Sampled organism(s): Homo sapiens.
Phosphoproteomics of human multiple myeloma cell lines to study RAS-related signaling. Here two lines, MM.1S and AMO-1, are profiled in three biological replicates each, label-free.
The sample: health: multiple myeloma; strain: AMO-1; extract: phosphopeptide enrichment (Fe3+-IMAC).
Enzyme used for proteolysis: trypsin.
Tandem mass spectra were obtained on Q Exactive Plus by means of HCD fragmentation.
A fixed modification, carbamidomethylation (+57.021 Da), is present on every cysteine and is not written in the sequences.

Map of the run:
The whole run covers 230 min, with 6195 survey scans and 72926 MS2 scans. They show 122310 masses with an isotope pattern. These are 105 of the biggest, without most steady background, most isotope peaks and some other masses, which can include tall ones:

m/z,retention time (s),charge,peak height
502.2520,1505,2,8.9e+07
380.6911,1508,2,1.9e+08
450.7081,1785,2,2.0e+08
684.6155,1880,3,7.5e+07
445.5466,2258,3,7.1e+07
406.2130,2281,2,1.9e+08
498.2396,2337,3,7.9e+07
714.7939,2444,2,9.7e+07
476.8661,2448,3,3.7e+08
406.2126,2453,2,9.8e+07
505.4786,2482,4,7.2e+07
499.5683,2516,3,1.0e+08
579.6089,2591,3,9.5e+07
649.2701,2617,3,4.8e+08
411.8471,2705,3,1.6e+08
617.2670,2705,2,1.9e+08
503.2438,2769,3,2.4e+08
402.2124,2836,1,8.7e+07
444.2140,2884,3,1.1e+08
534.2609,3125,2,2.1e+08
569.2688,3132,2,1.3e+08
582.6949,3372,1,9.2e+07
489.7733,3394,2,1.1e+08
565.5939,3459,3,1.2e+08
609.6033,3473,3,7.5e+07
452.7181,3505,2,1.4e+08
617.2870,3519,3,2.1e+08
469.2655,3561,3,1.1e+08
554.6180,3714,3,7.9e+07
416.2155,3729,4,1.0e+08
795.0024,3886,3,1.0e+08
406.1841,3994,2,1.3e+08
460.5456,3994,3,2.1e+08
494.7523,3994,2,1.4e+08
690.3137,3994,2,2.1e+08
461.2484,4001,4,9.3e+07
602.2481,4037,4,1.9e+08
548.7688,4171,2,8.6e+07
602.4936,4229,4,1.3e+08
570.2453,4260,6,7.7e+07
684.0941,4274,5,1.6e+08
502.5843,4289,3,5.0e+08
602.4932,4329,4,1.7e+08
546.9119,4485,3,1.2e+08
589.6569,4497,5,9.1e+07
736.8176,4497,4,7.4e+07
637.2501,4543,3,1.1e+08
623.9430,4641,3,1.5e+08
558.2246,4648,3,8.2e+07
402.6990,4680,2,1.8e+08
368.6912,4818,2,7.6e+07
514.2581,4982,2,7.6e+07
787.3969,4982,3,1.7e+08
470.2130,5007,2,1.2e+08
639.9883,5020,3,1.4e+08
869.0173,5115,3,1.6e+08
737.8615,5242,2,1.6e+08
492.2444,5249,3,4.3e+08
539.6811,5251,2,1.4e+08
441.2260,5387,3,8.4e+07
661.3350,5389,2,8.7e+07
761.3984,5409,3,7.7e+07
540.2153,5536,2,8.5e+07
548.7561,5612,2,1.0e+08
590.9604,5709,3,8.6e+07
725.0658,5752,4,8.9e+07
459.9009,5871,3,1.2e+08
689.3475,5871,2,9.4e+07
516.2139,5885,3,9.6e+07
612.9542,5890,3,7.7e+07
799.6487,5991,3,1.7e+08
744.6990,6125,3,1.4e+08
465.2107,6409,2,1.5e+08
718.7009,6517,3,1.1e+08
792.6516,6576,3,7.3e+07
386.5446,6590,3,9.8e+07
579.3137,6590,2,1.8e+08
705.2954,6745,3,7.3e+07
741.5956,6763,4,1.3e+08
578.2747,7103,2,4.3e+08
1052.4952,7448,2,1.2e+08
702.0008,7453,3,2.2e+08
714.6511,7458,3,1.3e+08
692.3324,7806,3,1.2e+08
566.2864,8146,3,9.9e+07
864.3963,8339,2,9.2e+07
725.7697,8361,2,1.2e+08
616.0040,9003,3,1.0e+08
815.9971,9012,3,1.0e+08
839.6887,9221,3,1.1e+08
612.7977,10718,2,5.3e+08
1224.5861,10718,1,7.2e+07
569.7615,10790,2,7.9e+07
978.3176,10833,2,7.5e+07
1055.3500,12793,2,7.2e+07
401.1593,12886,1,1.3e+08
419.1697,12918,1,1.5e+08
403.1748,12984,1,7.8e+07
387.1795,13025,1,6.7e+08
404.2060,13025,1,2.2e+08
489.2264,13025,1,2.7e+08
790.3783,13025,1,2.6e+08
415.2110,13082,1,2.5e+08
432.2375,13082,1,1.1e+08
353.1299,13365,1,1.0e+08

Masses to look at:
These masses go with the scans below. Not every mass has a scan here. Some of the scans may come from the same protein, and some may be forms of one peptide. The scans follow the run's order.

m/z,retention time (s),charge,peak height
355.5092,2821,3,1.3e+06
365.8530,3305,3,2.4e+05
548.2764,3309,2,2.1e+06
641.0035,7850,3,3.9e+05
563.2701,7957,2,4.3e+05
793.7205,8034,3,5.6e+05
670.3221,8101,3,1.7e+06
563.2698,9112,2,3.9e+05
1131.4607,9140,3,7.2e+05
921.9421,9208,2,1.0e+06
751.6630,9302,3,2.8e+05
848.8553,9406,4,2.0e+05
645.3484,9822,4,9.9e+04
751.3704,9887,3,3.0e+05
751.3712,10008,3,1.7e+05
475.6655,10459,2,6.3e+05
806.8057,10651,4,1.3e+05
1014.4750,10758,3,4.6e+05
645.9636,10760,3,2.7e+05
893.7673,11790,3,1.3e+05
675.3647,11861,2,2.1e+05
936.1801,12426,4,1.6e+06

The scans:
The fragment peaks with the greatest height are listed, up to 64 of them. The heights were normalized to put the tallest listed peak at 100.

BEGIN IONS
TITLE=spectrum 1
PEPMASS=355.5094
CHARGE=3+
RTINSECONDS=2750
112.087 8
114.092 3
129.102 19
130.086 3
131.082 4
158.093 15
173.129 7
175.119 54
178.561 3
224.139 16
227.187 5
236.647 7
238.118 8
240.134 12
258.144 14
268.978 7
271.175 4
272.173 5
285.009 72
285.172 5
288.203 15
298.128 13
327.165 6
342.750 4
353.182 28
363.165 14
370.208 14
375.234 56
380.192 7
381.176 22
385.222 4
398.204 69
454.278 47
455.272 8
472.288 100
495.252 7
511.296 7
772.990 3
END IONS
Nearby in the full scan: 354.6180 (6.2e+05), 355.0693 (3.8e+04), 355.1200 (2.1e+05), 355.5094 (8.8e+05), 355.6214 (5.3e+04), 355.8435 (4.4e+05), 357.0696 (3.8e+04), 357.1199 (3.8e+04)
Putative peptide: KES[Phospho]APPSLR [secure]
From: Histone deacetylase 7 (HDAC7, Q8WUI4)
Interpreted peaks: 112.09 = imm(R-NH3); 158.09 = y1-NH3+; 175.12 = y1+; 236.65 = y4++; 240.13 = b2-H2O+; 258.14 = b2+; 271.18 = y2-NH3+; 285.17 = y5++; 288.20 = y2+; 327.17 = b3-H3PO4+; 353.18 = int APPS; 375.23 = y3+; 398.20 = b4-H3PO4+; 454.28 = y4-H2O+; 472.29 = y4+; 495.25 = b5-H3PO4+

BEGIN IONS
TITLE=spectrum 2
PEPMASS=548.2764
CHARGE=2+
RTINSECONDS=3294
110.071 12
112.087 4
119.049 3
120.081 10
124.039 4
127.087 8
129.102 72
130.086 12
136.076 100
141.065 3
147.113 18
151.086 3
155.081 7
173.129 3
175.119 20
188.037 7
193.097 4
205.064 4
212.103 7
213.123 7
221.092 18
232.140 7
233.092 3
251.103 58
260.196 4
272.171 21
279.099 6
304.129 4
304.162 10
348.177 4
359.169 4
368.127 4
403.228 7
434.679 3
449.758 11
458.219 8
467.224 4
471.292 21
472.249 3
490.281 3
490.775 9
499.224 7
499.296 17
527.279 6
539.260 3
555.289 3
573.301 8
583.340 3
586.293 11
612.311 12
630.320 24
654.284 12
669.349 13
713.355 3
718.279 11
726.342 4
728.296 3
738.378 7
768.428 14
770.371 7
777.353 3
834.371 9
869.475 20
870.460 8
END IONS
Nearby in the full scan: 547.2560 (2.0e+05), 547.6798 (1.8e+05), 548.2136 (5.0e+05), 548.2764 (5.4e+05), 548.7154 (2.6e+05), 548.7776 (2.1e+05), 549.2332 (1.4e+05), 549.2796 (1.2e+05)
Putative peptide: KTVS[Phospho]EPNLK [secure]
From: Histone deacetylase 7 (HDAC7, Q8WUI4)
Interpreted peaks: 129.10 = y1-H2O+; 130.09 = y1-NH3+; 147.11 = y1+; 213.12 = b2-NH3+; 260.20 = y2+; 304.13 = b5-H2O++; 471.29 = y4+; 499.30 = p-H3PO4++; 527.28 = b5-H3PO4+; 539.26 = p-H2O++; 669.35 = y6-H3PO4+; 738.38 = b7-H3PO4+; 768.43 = y7-H3PO4+; 869.48 = y8-H3PO4+

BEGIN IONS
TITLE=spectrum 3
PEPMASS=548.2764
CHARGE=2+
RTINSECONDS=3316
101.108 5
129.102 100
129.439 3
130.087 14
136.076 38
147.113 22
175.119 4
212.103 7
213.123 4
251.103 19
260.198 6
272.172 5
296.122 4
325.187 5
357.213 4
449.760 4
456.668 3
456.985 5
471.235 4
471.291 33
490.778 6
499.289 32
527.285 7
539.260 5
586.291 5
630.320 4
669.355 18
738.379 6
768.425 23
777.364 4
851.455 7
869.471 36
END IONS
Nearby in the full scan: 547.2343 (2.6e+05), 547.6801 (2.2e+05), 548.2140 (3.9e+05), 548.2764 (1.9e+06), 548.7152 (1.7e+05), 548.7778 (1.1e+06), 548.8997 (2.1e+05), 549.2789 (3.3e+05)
Same precursor as scan 2 and at about the same time. The peaks in common include scan 2's y1+, y2+ and y4+.
Putative peptide: KTVS[Phospho]EPNLK [secure]
From: Histone deacetylase 7 (HDAC7, Q8WUI4)
Interpreted peaks: 101.11 = a1+; 129.10 = y1-H2O+; 130.09 = y1-NH3+; 147.11 = y1+; 212.10 = int PN; 213.12 = b2-NH3+; 260.20 = y2+; 325.19 = int PNL; 357.21 = y3-NH3+; 471.29 = y4+; 499.29 = p-H3PO4++; 527.29 = b5-H3PO4+; 539.26 = p-H2O++; 669.36 = y6-H3PO4+; 738.38 = b7-H3PO4+; 768.43 = y7-H3PO4+; 851.46 = b8-H3PO4+; 869.47 = y8-H3PO4+

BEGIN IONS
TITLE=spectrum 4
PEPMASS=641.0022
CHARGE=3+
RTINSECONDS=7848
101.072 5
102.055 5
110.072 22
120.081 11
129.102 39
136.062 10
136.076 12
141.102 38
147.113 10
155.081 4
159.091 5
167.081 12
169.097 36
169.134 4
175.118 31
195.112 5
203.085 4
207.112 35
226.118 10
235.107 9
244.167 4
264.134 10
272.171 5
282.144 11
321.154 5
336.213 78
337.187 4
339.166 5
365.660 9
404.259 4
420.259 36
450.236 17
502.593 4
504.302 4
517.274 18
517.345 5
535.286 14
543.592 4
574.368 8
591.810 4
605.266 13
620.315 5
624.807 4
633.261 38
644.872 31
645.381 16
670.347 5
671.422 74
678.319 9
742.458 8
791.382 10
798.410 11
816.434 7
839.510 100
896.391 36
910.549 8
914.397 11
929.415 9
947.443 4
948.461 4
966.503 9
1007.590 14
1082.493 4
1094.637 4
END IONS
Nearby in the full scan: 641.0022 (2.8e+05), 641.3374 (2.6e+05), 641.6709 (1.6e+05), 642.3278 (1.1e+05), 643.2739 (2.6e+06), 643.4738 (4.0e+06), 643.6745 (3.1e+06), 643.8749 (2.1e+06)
Putative peptide: APST[Phospho]PVPPSPAPAPGLTKR [favoured] or APS[Phospho]TPVPPSPAPAPGLTKR [outside chance]
These differ only in where the modification sits.
From: Microspherule protein 1 (MCRS1, Q96EZ8)
Interpreted peaks under the best match: 141.10 = a2+; 155.08 = int PG; 169.10 = b2+; 175.12 = y1+; 195.11 = int PP; 226.12 = int APG; 264.13 = int PPS-H2O; 282.14 = int PPS; 336.21 = y6++; 337.19 = int PAPA; 339.17 = b4-H3PO4+; 404.26 = y3+; 420.26 = y8++; 450.24 = int PPSPA; 504.30 = y10++; 517.35 = y4+; 535.29 = b6-H3PO4+; 574.37 = y5+; 605.27 = a6+; 633.26 = b6+; 644.87 = y13++; 671.42 = y6+; 742.46 = y7+; 816.43 = b9-H3PO4+; 839.51 = y8+; 896.39 = b9-H2O+; 910.55 = y9+; 914.40 = b9+; 1007.59 = y10+; 1082.49 = b11+; 1094.64 = y11+

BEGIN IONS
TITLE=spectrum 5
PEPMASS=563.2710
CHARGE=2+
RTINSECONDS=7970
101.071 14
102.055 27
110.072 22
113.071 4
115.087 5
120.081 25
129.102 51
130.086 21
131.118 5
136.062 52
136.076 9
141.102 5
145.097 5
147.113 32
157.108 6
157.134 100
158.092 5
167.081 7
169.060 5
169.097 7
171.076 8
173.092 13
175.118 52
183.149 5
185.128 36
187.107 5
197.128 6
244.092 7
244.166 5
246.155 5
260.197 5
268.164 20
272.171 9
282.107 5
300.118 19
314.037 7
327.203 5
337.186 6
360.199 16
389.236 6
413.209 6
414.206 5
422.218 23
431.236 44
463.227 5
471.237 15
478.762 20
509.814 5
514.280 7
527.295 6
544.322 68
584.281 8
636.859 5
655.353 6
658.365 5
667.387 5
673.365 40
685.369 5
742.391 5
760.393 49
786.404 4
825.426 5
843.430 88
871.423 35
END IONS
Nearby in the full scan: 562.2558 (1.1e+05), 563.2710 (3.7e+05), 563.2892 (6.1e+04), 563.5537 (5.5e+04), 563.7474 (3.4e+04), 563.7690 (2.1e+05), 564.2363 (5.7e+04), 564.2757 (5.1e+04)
Putative peptide: ALT[Phospho]SELANAR [secure]
From: Moesin (MSN, P26038)
Interpreted peaks: 102.06 = imm(E); 157.11 = y1-H2O+; 157.13 = a2+; 158.09 = y1-NH3+; 175.12 = y1+; 185.13 = b2+; 246.16 = y2+; 268.16 = b3-H3PO4+; 337.19 = y6++; 360.20 = y3+; 414.21 = y4-NH3+; 422.22 = y8-H3PO4++; 431.24 = y4+; 478.76 = y9-H3PO4++; 514.28 = p-H3PO4++; 527.30 = y5-NH3+; 544.32 = y5+; 655.35 = y6-H2O+; 673.37 = y6+; 742.39 = y7-H2O+; 760.39 = y7+; 843.43 = y8-H3PO4+

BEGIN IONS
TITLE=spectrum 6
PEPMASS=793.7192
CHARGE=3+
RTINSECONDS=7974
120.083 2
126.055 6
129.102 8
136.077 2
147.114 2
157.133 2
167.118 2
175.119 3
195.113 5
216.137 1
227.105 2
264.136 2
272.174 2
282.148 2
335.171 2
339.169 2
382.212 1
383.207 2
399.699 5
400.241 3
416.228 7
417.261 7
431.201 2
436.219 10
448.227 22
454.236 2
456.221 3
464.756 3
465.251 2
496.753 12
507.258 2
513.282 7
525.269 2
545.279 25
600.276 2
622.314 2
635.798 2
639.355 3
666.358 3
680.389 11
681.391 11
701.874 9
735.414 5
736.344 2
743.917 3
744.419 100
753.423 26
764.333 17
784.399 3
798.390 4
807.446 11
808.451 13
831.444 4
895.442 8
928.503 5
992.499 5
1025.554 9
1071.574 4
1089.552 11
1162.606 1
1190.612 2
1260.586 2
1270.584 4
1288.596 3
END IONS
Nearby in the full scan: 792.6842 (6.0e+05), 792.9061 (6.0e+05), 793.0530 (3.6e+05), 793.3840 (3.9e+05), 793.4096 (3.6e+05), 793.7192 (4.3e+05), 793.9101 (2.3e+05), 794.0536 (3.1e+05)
Putative peptide: TRS[Phospho]EPLPPSATAPPPPGPM[Oxidation]QPR selected as M+2 [uncertain] or T[Phospho]RSEPLPPSATAPPPPGPM[Oxidation]QPR selected as M+2 [uncertain]
These differ only in where the modification sits.
From: Histone deacetylase 7 (HDAC7, Q8WUI4)
Interpreted peaks under the best match: 175.12 = y1+; 272.17 = y2+; 382.21 = b7-H3PO4++; 383.21 = y3-NH3+; 399.70 = y7++; 416.23 = y8-CH4SO++; 431.20 = b7++; 448.23 = y8++; 456.22 = b4-H3PO4+; 464.76 = y9-CH4SO++; 496.75 = y9++; 513.28 = y10-CH4SO++; 525.27 = int PPSATA; 545.28 = y10++; 600.28 = b11-H2O++; 622.31 = y12-H2O++; 635.80 = b12-H2O++; 666.36 = b6-H3PO4+; 736.34 = a6+; 764.33 = b6+; 798.39 = y7+; 831.44 = y8-CH4SO+; 895.44 = y8+; 928.50 = y9-CH4SO+; 992.50 = y9+; 1025.55 = y10-CH4SO+; 1089.55 = y10+; 1190.61 = b12-H3PO4+; 1270.58 = b12-H2O+; 1288.60 = b12+

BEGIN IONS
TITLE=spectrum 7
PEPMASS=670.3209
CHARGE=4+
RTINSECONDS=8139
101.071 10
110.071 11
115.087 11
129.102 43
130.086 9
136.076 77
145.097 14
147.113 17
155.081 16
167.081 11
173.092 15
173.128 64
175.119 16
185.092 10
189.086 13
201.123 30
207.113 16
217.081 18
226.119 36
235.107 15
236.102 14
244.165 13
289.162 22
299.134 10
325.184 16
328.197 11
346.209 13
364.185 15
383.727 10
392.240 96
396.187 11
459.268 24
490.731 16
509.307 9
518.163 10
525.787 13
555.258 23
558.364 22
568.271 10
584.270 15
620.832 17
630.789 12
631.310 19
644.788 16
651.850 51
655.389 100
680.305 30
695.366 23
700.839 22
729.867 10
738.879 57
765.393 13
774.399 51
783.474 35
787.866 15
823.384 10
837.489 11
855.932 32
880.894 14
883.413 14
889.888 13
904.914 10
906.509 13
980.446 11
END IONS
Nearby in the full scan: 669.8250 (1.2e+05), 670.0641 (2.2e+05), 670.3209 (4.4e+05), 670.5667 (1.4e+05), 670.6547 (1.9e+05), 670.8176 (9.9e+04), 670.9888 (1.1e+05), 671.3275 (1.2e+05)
Putative peptide: TDSQSVRHS[Phospho]PIAPSS[Phospho]PSPQVLAQK selected as M+1 [outside chance] or TDSQSVRHS[Phospho]PIAPSSPS[Phospho]PQVLAQK selected as M+1 [outside chance] or TDSQSVRHS[Phospho]PIAPS[Phospho]SPSPQVLAQK selected as M+1 [outside chance] or TDS[Phospho]QSVRHSPIAPSS[Phospho]PSPQVLAQK selected as M+1 [outside chance]
These differ only in where the modification sits.
From: Inner centromere protein (INCENP, Q9NQS7), if the peptide is right
Interpreted peaks under the best match: 101.07 = imm(Q); 110.07 = imm(H); 129.10 = y1-H2O+; 130.09 = y1-NH3+; 147.11 = y1+; 189.09 = a2+; 217.08 = b2+; 328.20 = y3-H2O+; 346.21 = y3+; 383.73 = y7-NH3++; 392.24 = y7++; 490.73 = b9-H3PO4++; 509.31 = int PQVLA; 558.36 = y5+; 644.79 = b11++; 680.31 = b12++; 783.47 = y7+; 980.45 = b9-H3PO4+

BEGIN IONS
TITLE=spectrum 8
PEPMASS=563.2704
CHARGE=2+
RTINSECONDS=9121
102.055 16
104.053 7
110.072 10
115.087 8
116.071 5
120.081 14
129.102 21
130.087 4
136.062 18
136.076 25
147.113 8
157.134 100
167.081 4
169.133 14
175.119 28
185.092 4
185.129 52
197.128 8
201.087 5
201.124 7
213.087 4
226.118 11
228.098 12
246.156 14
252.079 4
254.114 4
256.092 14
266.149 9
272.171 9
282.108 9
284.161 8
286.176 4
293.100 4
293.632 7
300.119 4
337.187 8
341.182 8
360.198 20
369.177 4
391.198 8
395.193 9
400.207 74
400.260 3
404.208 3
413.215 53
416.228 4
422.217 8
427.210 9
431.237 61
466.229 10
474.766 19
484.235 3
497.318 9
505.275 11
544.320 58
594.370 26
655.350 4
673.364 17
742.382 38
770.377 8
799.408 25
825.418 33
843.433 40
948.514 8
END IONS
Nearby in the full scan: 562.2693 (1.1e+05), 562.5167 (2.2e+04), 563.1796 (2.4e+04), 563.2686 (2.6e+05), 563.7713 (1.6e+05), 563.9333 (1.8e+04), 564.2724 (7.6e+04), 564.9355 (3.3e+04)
Same precursor as scan 5, but 19 min later. A modification may sit on another residue here, which would move the fragments between the two sites. The peaks in common include that scan's b2+, y1+, y2+, y3+, y4+, y5+, y6+ and y6++.
Putative peptide: ALTS[Phospho]ELANAR [secure]
From: Moesin (MSN, P26038)
Interpreted peaks: 102.06 = imm(E); 157.13 = a2+; 175.12 = y1+; 185.13 = b2+; 246.16 = y2+; 286.18 = b3+; 337.19 = y6++; 360.20 = y3+; 422.22 = y8-H3PO4++; 431.24 = y4+; 544.32 = y5+; 655.35 = y6-H2O+; 673.36 = y6+; 742.38 = y7-H3PO4+; 843.43 = y8-H3PO4+

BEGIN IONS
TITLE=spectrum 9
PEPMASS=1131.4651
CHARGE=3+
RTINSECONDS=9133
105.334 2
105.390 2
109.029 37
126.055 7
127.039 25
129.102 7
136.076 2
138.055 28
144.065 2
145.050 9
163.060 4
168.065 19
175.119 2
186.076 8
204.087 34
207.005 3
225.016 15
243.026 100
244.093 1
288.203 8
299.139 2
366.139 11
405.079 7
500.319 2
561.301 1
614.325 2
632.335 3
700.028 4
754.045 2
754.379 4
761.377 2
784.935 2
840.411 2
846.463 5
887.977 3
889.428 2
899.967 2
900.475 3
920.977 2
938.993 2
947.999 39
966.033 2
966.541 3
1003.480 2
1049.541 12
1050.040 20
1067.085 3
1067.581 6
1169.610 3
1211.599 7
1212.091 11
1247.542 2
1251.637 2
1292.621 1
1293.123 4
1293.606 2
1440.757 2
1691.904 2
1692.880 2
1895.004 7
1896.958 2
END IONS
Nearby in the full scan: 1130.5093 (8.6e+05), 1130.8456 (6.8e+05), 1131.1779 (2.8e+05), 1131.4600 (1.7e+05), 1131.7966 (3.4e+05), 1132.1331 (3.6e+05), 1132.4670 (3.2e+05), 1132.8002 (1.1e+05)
Putative peptide: TAMST[Phospho]PHVAEPAENEQDEQDENGAEASADLR [uncertain] or TAMS[Phospho]TPHVAEPAENEQDEQDENGAEASADLR [outside chance] or T[Phospho]AMSTPHVAEPAENEQDEQDENGAEASADLR [outside chance]
These differ only in where the modification sits.
From: Moesin (MSN, P26038)
Interpreted peaks under the best match: 175.12 = y1+; 288.20 = y2+; 561.30 = y5+; 614.33 = y6-H2O+; 632.34 = y6+; 761.38 = y7+; 889.43 = y9+; 1003.48 = y10+; 1247.54 = y12+

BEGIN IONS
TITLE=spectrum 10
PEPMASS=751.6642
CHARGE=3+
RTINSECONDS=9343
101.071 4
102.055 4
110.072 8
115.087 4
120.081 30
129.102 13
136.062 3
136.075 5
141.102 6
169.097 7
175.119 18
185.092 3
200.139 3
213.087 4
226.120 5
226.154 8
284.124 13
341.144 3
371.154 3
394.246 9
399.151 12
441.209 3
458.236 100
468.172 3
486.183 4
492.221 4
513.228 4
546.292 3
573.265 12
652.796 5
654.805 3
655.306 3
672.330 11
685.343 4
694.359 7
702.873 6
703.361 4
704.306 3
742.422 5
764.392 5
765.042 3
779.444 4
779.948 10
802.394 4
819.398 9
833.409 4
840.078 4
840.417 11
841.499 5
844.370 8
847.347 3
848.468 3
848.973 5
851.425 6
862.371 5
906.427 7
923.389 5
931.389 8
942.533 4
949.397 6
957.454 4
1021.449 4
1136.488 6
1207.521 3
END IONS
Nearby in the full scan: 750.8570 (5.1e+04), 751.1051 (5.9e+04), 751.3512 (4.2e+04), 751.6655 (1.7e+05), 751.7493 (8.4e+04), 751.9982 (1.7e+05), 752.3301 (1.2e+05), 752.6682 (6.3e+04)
Putative peptide: KPS[Phospho]VPDSASPADDSFVDPGER [secure]
From: SH2/SH3 adapter protein NCK1 (NCK1, P16333)
Interpreted peaks: 102.06 = imm(E); 120.08 = imm(F); 141.10 = int PA-CO; 169.10 = int PA; 175.12 = y1+; 185.09 = int SP; 213.09 = int PD; 226.15 = b2+; 284.12 = int PAD; 371.15 = int PDSA; 394.25 = b4-H3PO4+; 399.15 = int PADD; 441.21 = y4-NH3+; 458.24 = y4+; 486.18 = int PADDS; 492.22 = b4+; 573.27 = y5+; 652.80 = y12++; 655.31 = y6-NH3+; 672.33 = y6+; 704.31 = b6+; 764.39 = b8-H3PO4+; 819.40 = y7+; 844.37 = b8-H2O+; 851.43 = b9-H3PO4+; 862.37 = b8+; 906.43 = y8+; 931.39 = b9-H2O+; 949.40 = b9+; 1021.45 = y9+; 1136.49 = y10+; 1207.52 = y11+

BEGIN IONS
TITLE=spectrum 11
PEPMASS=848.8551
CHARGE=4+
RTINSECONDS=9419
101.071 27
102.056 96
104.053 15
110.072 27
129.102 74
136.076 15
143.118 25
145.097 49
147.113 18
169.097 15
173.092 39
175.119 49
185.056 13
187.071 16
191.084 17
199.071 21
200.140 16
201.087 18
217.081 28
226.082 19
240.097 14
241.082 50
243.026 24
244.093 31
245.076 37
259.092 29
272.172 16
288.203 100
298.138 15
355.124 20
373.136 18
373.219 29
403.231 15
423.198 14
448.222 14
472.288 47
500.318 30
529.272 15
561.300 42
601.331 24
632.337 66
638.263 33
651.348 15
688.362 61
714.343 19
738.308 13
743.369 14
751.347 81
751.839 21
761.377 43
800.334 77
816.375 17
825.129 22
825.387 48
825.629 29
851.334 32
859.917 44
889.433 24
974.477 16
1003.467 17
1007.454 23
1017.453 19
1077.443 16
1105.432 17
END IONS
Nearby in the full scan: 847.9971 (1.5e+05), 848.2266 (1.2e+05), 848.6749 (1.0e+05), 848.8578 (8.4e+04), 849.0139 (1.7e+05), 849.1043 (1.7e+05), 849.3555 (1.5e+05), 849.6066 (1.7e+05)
Putative peptide: TAMST[Phospho]PHVAEPAENEQDEQDENGAEASADLR [uncertain] or TAMS[Phospho]TPHVAEPAENEQDEQDENGAEASADLR [outside chance]
These differ only in where the modification sits.
From: Moesin (MSN, P26038)
Interpreted peaks under the best match: 101.07 = imm(Q); 102.06 = imm(E); 104.05 = imm(M); 110.07 = imm(H); 145.10 = a2+; 173.09 = b2+; 175.12 = y1+; 288.20 = y2+; 298.14 = int AEP; 355.12 = int ENE-H2O; 373.14 = int ENE; 403.23 = y3+; 561.30 = y5+; 632.34 = y6+; 743.37 = y7-H2O+; 761.38 = y7+; 889.43 = y9+; 1003.47 = y10+; 1007.45 = b10-H3PO4+; 1077.44 = a10+; 1105.43 = b10+

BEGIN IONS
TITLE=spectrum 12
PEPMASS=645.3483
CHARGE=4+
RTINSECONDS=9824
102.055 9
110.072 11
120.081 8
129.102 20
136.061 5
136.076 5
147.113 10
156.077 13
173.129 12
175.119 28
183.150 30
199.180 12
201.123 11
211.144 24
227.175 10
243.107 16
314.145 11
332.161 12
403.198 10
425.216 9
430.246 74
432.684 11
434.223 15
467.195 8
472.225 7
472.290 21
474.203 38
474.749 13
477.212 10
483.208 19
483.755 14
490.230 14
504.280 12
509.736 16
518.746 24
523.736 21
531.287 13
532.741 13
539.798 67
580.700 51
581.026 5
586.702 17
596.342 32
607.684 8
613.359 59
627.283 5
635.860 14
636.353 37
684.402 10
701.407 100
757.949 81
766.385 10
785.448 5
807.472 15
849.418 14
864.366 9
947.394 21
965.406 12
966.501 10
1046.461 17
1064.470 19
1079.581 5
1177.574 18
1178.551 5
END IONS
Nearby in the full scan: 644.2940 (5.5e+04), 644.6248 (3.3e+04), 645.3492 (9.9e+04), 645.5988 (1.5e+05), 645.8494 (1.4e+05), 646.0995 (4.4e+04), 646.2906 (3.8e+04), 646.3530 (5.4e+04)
Putative peptide: LPRGS[Phospho]TGDTVLLPLAQGGHRPLSR [favoured] or LPRGST[Phospho]GDTVLLPLAQGGHRPLSR [outside chance]
These differ only in where the modification sits.
From: Histone deacetylase 7 (HDAC7, Q8WUI4)
Interpreted peaks under the best match: 110.07 = imm(H); 173.13 = int TV-CO; 175.12 = y1+; 183.15 = a2+; 199.18 = int LL-CO; 201.12 = int TV; 211.14 = b2+; 227.18 = int LL; 243.11 = int QGG; 314.15 = int AQGG; 430.25 = y12+++; 432.68 = b8++; 434.22 = b9-H3PO4++; 472.29 = y4+; 474.20 = b9-H2O++; 483.21 = b9++; 483.76 = b10-H3PO4++; 504.28 = y9++; 523.74 = b10-H2O++; 531.29 = y10-NH3++; 532.74 = b10++; 539.80 = y10++; 596.34 = y11++; 635.86 = y12-H2O++; 636.35 = y12-NH3++; 701.41 = y13++; 757.95 = y14++; 766.39 = b8-H3PO4+; 864.37 = b8+; 947.39 = b9-H2O+; 965.41 = b9+; 966.50 = b10-H3PO4+; 1046.46 = b10-H2O+; 1064.47 = b10+; 1079.58 = b11-H3PO4+; 1177.57 = b11+

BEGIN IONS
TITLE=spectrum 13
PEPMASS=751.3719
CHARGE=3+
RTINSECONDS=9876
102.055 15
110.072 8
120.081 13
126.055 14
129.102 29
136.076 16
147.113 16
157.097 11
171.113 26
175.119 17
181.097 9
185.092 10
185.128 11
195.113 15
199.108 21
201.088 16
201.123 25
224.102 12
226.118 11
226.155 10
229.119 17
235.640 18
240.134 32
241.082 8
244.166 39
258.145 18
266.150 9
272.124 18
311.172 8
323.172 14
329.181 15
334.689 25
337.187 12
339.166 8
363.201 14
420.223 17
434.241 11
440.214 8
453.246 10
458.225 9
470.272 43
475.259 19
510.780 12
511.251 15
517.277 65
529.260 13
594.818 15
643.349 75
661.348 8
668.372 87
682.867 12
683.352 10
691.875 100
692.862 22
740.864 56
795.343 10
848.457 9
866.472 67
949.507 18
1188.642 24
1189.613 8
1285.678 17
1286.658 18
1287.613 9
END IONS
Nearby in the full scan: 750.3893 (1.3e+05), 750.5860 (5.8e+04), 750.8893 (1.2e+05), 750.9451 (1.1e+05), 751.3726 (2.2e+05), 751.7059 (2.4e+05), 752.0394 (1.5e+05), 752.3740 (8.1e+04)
Putative peptide: GSLAEAVGSPPPAAT[Phospho]PTPTPPTR [secure]
From: Epsin-1 (EPN1, Q9Y6I3)
Interpreted peaks: 102.06 = imm(E); 129.10 = int VG-CO; 157.10 = int VG; 171.11 = int AV; 175.12 = y1+; 181.10 = int PT-H2O; 185.09 = int SP; 185.13 = int LA; 195.11 = int PP; 199.11 = int PT; 201.09 = int AE; 201.12 = int SL; 235.64 = y4++; 240.13 = b3-H2O+; 258.15 = b3+; 266.15 = int PPA; 272.12 = int AEA; 311.17 = b4-H2O+; 329.18 = b4+; 334.69 = y6++; 337.19 = int PPAA; 339.17 = int GSPP; 363.20 = int PPPA; 434.24 = int PPPAA; 440.21 = b5-H2O+; 453.25 = y4-NH3+; 458.23 = b5+; 470.27 = y4+; 475.26 = y9-H3PO4++; 510.78 = y10-H3PO4++; 511.25 = b6-H2O+; 529.26 = b6+; 594.82 = y12-H3PO4++; 643.35 = y13-H3PO4++; 668.37 = y6+; 691.88 = y14-H3PO4++; 740.86 = y14++; 848.46 = y8-H2O+; 866.47 = y8+; 949.51 = y9-H3PO4+; 1188.64 = y12-H3PO4+; 1285.68 = y13-H3PO4+

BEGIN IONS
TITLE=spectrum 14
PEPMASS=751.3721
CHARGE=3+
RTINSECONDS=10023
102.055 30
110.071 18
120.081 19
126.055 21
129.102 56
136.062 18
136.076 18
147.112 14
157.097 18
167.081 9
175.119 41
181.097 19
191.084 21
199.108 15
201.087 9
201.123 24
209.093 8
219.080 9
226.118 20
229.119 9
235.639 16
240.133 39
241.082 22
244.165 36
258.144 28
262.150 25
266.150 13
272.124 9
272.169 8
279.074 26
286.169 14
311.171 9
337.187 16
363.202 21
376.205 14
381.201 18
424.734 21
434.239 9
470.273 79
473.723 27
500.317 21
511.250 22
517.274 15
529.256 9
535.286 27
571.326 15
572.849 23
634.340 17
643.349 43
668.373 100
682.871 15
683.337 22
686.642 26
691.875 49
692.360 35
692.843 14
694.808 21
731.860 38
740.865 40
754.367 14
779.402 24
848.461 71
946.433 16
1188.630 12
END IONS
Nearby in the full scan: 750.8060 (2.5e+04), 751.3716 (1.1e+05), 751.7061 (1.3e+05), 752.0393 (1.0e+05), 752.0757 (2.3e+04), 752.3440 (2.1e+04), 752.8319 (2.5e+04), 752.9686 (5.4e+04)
The same precursor as scan 13, but 2 min later. A modification may sit on another residue here, which would move the fragments between the two sites. The peaks in common include scan 13's b3+, b6+, y1+, y4+, y4++, y6+ and y14++.
Putative peptide: GSLAEAVGSPPPAATPT[Phospho]PTPPTR [secure]
From: Epsin-1 (EPN1, Q9Y6I3)
Interpreted peaks: 102.06 = imm(E); 129.10 = int VG-CO; 157.10 = int VG; 175.12 = y1+; 181.10 = int TP-H2O; 199.11 = int TP; 201.09 = int AE; 201.12 = int SL; 235.64 = y4++; 240.13 = b3-H2O+; 258.14 = b3+; 266.15 = int PPA; 272.12 = int AEA; 279.07 = int PT[Phospho]; 286.17 = y5++; 311.17 = b4-H2O+; 337.19 = int PPAA; 363.20 = int PPPA; 376.21 = y7-H3PO4++; 424.73 = y8-H3PO4++; 434.24 = int PPPAA; 470.27 = y4+; 473.72 = y8++; 511.25 = b6-H2O+; 529.26 = b6+; 535.29 = int PPPAAT; 571.33 = y5+; 643.35 = y13-H3PO4++; 668.37 = y6+; 683.34 = y13-H2O++; 691.88 = y14-H3PO4++; 731.86 = y14-H2O++; 740.87 = y14++; 754.37 = b9-H2O+; 848.46 = y8-H3PO4+; 946.43 = y8+; 1188.63 = y12-H3PO4+

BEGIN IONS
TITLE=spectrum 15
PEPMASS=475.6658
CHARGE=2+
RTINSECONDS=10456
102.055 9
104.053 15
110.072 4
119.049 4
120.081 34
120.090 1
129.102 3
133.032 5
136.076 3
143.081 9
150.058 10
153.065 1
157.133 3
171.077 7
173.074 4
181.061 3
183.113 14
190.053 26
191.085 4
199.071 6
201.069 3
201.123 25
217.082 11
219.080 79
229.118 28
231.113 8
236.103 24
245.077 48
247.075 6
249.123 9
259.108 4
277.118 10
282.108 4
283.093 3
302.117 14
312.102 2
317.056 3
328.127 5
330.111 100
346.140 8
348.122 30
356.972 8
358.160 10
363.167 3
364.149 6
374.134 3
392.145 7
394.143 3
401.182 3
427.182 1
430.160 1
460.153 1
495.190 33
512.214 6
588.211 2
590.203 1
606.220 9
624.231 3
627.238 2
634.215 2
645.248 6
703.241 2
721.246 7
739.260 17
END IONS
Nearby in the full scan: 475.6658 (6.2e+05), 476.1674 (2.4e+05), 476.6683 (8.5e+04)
Putative peptide: IDEFES[Phospho]M [secure]
From: Moesin (MSN, P26038) (or a close relative)
Interpreted peaks: 102.06 = imm(E); 104.05 = imm(M); 120.08 = imm(F); 150.06 = y1+; 201.12 = a2+; 219.08 = y2-H3PO4+; 229.12 = b2+; 317.06 = y2+; 348.12 = y3-H3PO4+; 358.16 = b3+; 374.13 = int DEF-H2O; 392.15 = int DEF; 495.19 = y4-H3PO4+; 624.23 = y5-H3PO4+; 739.26 = y6-H3PO4+

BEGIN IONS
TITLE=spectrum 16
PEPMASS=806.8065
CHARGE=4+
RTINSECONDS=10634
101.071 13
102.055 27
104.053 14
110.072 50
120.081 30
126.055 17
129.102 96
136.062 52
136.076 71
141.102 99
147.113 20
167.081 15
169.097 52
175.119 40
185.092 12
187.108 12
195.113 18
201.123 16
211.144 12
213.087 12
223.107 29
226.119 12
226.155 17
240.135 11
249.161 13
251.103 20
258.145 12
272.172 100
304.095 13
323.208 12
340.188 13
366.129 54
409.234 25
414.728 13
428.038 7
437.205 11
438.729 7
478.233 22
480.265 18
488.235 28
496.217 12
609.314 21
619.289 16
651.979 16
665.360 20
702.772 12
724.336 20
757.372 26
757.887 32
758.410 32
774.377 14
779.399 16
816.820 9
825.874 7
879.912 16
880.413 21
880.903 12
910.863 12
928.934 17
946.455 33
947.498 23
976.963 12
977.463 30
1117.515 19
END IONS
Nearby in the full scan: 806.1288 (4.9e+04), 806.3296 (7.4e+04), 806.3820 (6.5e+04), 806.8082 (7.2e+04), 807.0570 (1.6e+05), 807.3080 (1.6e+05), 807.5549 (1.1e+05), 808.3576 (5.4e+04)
Putative peptide: APPKINPDNYGMDLNS[Phospho]DDS[Phospho]T[Phospho]DDEAHPR [outside chance] or APPKINPDNY[Phospho]GMDLNS[Phospho]DDS[Phospho]TDDEAHPR [outside chance] or APPKINPDNY[Phospho]GMDLNS[Phospho]DDST[Phospho]DDEAHPR [outside chance] or APPKINPDNY[Phospho]GMDLNSDDS[Phospho]T[Phospho]DDEAHPR [outside chance]
These differ only in where the modification sits.
From: Inner centromere protein (INCENP, Q9NQS7), if the peptide is right
Interpreted peaks under the best match: 102.06 = imm(E); 104.05 = imm(M); 110.07 = imm(H); 136.08 = imm(Y); 141.10 = a2+; 169.10 = b2+; 175.12 = y1+; 272.17 = y2+; 304.10 = int GMD; 323.21 = int PPK; 409.23 = y3+; 480.27 = y4+; 609.31 = y5+; 665.36 = int PKINPD; 724.34 = y6+; 947.50 = b9+

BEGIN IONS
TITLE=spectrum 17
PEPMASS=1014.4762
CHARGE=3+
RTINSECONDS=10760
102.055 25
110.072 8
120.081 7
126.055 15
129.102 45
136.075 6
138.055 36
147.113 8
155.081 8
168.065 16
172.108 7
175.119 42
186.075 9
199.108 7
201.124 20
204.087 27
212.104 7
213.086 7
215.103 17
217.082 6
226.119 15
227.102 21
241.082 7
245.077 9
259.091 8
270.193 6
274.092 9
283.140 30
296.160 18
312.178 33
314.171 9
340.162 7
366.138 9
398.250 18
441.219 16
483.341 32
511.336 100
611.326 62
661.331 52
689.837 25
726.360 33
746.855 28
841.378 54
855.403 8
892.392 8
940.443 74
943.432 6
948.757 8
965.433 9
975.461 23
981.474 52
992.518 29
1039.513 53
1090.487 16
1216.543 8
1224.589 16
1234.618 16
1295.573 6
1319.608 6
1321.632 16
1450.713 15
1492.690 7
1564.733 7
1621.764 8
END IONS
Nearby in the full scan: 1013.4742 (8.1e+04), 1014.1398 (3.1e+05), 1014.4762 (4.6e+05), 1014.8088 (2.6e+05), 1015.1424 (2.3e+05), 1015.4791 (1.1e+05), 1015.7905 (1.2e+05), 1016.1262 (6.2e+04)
Putative peptide: LRQIPS[Phospho]AEDLETDGGGPGQVVDDGLEHR selected as M+1 [secure]
From: Histone deacetylase 7 (HDAC7, Q8WUI4)
Interpreted peaks: 102.06 = imm(E); 110.07 = imm(H); 155.08 = int GP; 175.12 = y1+; 212.10 = int GGP; 215.10 = int VD; 217.08 = int TD; 245.08 = int ED; 270.19 = b2+; 283.14 = int PGQ; 312.18 = y2+; 314.17 = int VVD; 340.16 = int GPGQ; 398.25 = b3+; 441.22 = y3+; 483.34 = a4+; 511.34 = b4+; 611.33 = y5+; 661.33 = y12++; 689.84 = y13++; 726.36 = y6+; 746.86 = y15++; 841.38 = y7+; 940.44 = y8+; 975.46 = b8+; 981.47 = p-H3PO4+++; 992.52 = b9-H3PO4+; 1039.51 = y9+; 1090.49 = b9+; 1216.54 = y24-H3PO4++; 1224.59 = y11+; 1234.62 = b11-H3PO4+; 1321.63 = y12+; 1450.71 = b13-H3PO4+; 1492.69 = y15+; 1564.73 = b15-H3PO4+; 1621.76 = b16-H3PO4+

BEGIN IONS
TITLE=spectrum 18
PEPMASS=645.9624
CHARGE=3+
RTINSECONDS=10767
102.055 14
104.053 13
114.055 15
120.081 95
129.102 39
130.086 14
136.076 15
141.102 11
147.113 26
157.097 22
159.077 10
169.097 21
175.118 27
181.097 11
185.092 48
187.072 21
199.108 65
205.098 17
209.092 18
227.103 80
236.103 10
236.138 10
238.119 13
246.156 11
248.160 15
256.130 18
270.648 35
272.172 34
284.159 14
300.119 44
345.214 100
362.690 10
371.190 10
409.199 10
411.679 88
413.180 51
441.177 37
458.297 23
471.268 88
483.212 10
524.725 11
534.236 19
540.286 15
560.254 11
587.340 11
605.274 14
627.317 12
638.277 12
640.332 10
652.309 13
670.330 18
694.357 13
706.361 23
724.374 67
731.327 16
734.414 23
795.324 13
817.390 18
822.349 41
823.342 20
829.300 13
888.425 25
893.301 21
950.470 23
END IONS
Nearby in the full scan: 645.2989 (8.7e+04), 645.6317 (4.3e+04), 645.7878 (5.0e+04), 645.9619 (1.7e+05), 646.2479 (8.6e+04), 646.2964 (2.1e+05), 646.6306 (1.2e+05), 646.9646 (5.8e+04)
Putative peptide: SPVPASMFAPEPSS[Phospho]PGAAR [secure]
From: GTP-binding protein 1 (GTPBP1, O00178)
Interpreted peaks: 102.06 = imm(E); 104.05 = imm(M); 120.08 = imm(F); 141.10 = int PA-CO; 157.10 = a2+; 159.08 = int AS; 169.10 = int PA; 175.12 = y1+; 185.09 = b2+; 199.11 = int PE-CO; 209.09 = int PE-H2O; 227.10 = int PE; 236.14 = y5++; 238.12 = int PAS-H2O; 246.16 = y2+; 256.13 = int PAS; 270.65 = y6-H3PO4++; 284.16 = b3+; 362.69 = y8-H3PO4++; 411.68 = y8++; 471.27 = y5+; 524.73 = y10++; 534.24 = int PASMF; 540.29 = y6-H3PO4+; 560.25 = y11++; 605.27 = int PASMFA; 627.32 = y7-H3PO4+; 652.31 = b7-H2O+; 670.33 = b7+; 724.37 = y8-H3PO4+; 817.39 = b8+; 822.35 = y8+; 888.43 = b9+; 950.47 = y10-H3PO4+

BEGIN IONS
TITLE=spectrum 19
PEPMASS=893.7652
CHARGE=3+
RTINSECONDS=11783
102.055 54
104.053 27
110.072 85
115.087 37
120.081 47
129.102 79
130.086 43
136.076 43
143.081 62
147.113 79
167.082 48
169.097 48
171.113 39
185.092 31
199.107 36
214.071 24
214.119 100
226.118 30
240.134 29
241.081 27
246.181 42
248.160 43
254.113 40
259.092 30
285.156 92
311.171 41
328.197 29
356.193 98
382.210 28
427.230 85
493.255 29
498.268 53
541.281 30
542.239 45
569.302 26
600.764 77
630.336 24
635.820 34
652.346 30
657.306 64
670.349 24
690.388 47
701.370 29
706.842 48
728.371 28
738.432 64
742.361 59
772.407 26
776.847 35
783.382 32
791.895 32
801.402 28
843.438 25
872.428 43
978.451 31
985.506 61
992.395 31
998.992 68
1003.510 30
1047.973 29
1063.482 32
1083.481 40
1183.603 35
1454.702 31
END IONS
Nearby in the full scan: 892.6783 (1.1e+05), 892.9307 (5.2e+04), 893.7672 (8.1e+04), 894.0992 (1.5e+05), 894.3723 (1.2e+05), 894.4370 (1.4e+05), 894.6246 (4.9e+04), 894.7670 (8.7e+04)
Putative peptide: AAAAAAAATMALAAPSSPTPES[Phospho]PTMLTK [favoured] or AAAAAAAATMALAAPSS[Phospho]PTPESPTMLTK [outside chance] or AAAAAAAATMALAAPSSPT[Phospho]PESPTMLTK [outside chance]
These differ only in where the modification sits.
From: Inner centromere protein (INCENP, Q9NQS7)
Interpreted peaks under the best match: 102.06 = imm(E); 104.05 = imm(M); 115.09 = a2+; 129.10 = y1-H2O+; 130.09 = y1-NH3+; 143.08 = b2+; 147.11 = y1+; 167.08 = int PS-H2O; 169.10 = int AP; 171.11 = int PT-CO; 185.09 = int PS; 199.11 = int PT; 214.12 = b3+; 240.13 = int AAP; 248.16 = y2+; 285.16 = b4+; 328.20 = a5+; 356.19 = b5+; 427.23 = b6+; 493.26 = y9-H3PO4++; 498.27 = b7+; 542.24 = y9++; 569.30 = b8+; 635.82 = y12-H3PO4++; 652.35 = b9-H2O+; 670.35 = b9+; 690.39 = y6+; 776.85 = y14++; 783.38 = b10-H2O+; 872.43 = b11+; 985.51 = b12+; 1083.48 = y9+; 1183.60 = y11-H3PO4+

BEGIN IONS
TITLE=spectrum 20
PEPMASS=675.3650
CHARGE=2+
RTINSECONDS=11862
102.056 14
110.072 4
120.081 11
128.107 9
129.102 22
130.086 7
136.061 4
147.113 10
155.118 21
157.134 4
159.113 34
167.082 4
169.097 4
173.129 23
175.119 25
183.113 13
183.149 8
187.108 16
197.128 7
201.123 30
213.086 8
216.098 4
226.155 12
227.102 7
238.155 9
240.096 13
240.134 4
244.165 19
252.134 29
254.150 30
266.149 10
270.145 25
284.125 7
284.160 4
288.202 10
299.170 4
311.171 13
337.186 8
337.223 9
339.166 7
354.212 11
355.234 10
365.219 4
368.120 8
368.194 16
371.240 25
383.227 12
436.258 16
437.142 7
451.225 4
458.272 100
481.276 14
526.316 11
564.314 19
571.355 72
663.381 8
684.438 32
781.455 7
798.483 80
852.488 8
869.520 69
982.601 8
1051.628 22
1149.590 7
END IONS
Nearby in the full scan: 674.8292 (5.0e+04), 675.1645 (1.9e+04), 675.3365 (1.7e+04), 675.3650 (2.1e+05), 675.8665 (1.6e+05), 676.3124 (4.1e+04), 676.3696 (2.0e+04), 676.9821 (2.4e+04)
Putative peptide: VTS[Phospho]LANLISPVR [secure]
From: Neuroepithelial cell-transforming gene 1 protein (NET1, Q7Z628)
Interpreted peaks: 173.13 = a2+; 175.12 = y1+; 183.11 = b2-H2O+; 197.13 = int PV; 201.12 = b2+; 266.15 = int SPV-H2O; 270.15 = b3-H3PO4+; 284.16 = int SPV; 299.17 = int LAN; 354.21 = y3-NH3+; 368.12 = b3+; 371.24 = y3+; 383.23 = b4-H3PO4+; 458.27 = y4+; 526.32 = y10-H3PO4++; 571.36 = y5+; 684.44 = y6+; 781.46 = y7-NH3+; 798.48 = y7+; 852.49 = y8-NH3+; 869.52 = y8+; 982.60 = y9+; 1051.63 = y10-H3PO4+; 1149.59 = y10+

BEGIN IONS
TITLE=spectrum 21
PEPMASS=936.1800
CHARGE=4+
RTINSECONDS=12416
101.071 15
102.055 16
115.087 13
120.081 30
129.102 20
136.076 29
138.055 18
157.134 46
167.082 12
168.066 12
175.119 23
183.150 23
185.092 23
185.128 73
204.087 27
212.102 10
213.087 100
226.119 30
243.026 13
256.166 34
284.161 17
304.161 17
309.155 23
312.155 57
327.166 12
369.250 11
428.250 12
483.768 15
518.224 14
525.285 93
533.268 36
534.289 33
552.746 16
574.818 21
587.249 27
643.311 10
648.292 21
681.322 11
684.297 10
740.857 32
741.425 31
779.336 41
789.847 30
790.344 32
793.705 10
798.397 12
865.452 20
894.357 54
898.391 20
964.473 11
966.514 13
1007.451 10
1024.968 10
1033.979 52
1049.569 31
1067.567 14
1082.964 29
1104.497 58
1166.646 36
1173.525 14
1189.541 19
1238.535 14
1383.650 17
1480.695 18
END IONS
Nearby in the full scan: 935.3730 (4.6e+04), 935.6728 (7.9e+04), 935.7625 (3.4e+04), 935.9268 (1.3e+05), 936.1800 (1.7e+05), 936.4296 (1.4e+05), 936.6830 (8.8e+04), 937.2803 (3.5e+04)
Putative peptide: LAALKDEPQTVPDVPSFGES[Phospho]PPLS[Phospho]PIDMDTQER selected as M+2 [favoured] or LAALKDEPQTVPDVPS[Phospho]FGESPPLS[Phospho]PIDMDTQER selected as M+2 [outside chance]
These differ only in where the modification sits.
From: Transcription factor JunD (JUND, P17535)
Interpreted peaks under the best match: 101.07 = imm(Q); 102.06 = imm(E); 120.08 = imm(F); 157.13 = a2+; 167.08 = int PS-H2O; 175.12 = y1+; 185.09 = int PS; 185.13 = b2+; 213.09 = int PD; 226.12 = int PQ; 256.17 = b3+; 284.16 = int VPS; 304.16 = y2+; 309.16 = int PQT-H2O; 312.16 = int VPD; 327.17 = int PQT; 369.25 = b4+; 428.25 = int ALKD; 483.77 = b9++; 518.22 = int PSFGE; 525.29 = b10-H2O++; 533.27 = y4+; 534.29 = b10++; 552.75 = y9++; 574.82 = b11-H2O++; 643.31 = int PDVPSF; 648.29 = y5+; 740.86 = y13-H3PO4++; 741.43 = b7+; 779.34 = y6+; 789.85 = y13++; 790.34 = y13++ M+1; 894.36 = y7+; 966.51 = b9+; 1007.45 = y8+; 1049.57 = b10-H2O+; 1067.57 = b10+; 1082.96 = y19-H3PO4++; 1104.50 = y9+; 1166.65 = b11+; 1173.53 = y10-H3PO4+; 1238.54 = y22-H3PO4++; 1383.65 = y12-H3PO4+; 1480.70 = y13-H3PO4+

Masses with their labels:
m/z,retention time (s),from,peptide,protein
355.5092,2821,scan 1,KES[Phospho]APPSLR,HDAC7
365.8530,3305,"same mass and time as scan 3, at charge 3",KTVS[Phospho]EPNLK,HDAC7
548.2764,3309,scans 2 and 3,KTVS[Phospho]EPNLK,HDAC7
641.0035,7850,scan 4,APST[Phospho]PVPPSPAPAPGLTKR (site uncertain),MCRS1
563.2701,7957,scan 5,ALT[Phospho]SELANAR,MSN
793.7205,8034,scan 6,TRS[Phospho]EPLPPSATAPPPPGPM[Oxidation]QPR selected as M+2 (site uncertain),HDAC7
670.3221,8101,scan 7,TDSQSVRHS[Phospho]PIAPSS[Phospho]PSPQVLAQK selected as M+1 (only a guess),"INCENP, if the peptide is right"
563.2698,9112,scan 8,ALTS[Phospho]ELANAR,MSN
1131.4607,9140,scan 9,TAMST[Phospho]PHVAEPAENEQDEQDENGAEASADLR (site uncertain),MSN
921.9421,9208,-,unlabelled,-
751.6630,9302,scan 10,KPS[Phospho]VPDSASPADDSFVDPGER,NCK1
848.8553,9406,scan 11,TAMST[Phospho]PHVAEPAENEQDEQDENGAEASADLR (site uncertain),MSN
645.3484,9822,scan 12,LPRGS[Phospho]TGDTVLLPLAQGGHRPLSR (site uncertain),HDAC7
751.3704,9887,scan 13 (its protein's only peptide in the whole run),GSLAEAVGSPPPAAT[Phospho]PTPTPPTR,EPN1 (rests on one peptide)
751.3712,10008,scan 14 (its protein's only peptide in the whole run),GSLAEAVGSPPPAATPT[Phospho]PTPPTR,EPN1 (rests on one peptide)
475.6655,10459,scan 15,IDEFES[Phospho]M,MSN (or a close relative)
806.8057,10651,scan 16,APPKINPDNYGMDLNS[Phospho]DDS[Phospho]T[Phospho]DDEAHPR (only a guess),"INCENP, if the peptide is right"
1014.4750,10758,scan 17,LRQIPS[Phospho]AEDLETDGGGPGQVVDDGLEHR selected as M+1,HDAC7
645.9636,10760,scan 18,SPVPASMFAPEPSS[Phospho]PGAAR,GTPBP1
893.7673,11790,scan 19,AAAAAAAATMALAAPSSPTPES[Phospho]PTMLTK (site uncertain),INCENP
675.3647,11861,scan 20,VTS[Phospho]LANLISPVR,NET1
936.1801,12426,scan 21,LAALKDEPQTVPDVPSFGES[Phospho]PPLS[Phospho]PIDMDTQER selected as M+2 (site uncertain),JUND

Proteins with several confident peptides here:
- Scans 1, 2, 3, 6, 12 and 17: 5 peptides of Histone deacetylase 7 (HDAC7, Q8WUI4). These scans cover residues 152-160, 179-187, 356-377, 400-427 and 460-483 of its 952 residues.
- Scans 5, 8, 9, 11 and 15: 3 peptides of Moesin (MSN, P26038). These scans cover residues 465-495, 524-533 and 571-577 of its 577 residues. 1 of the peptides could also come from a close relative.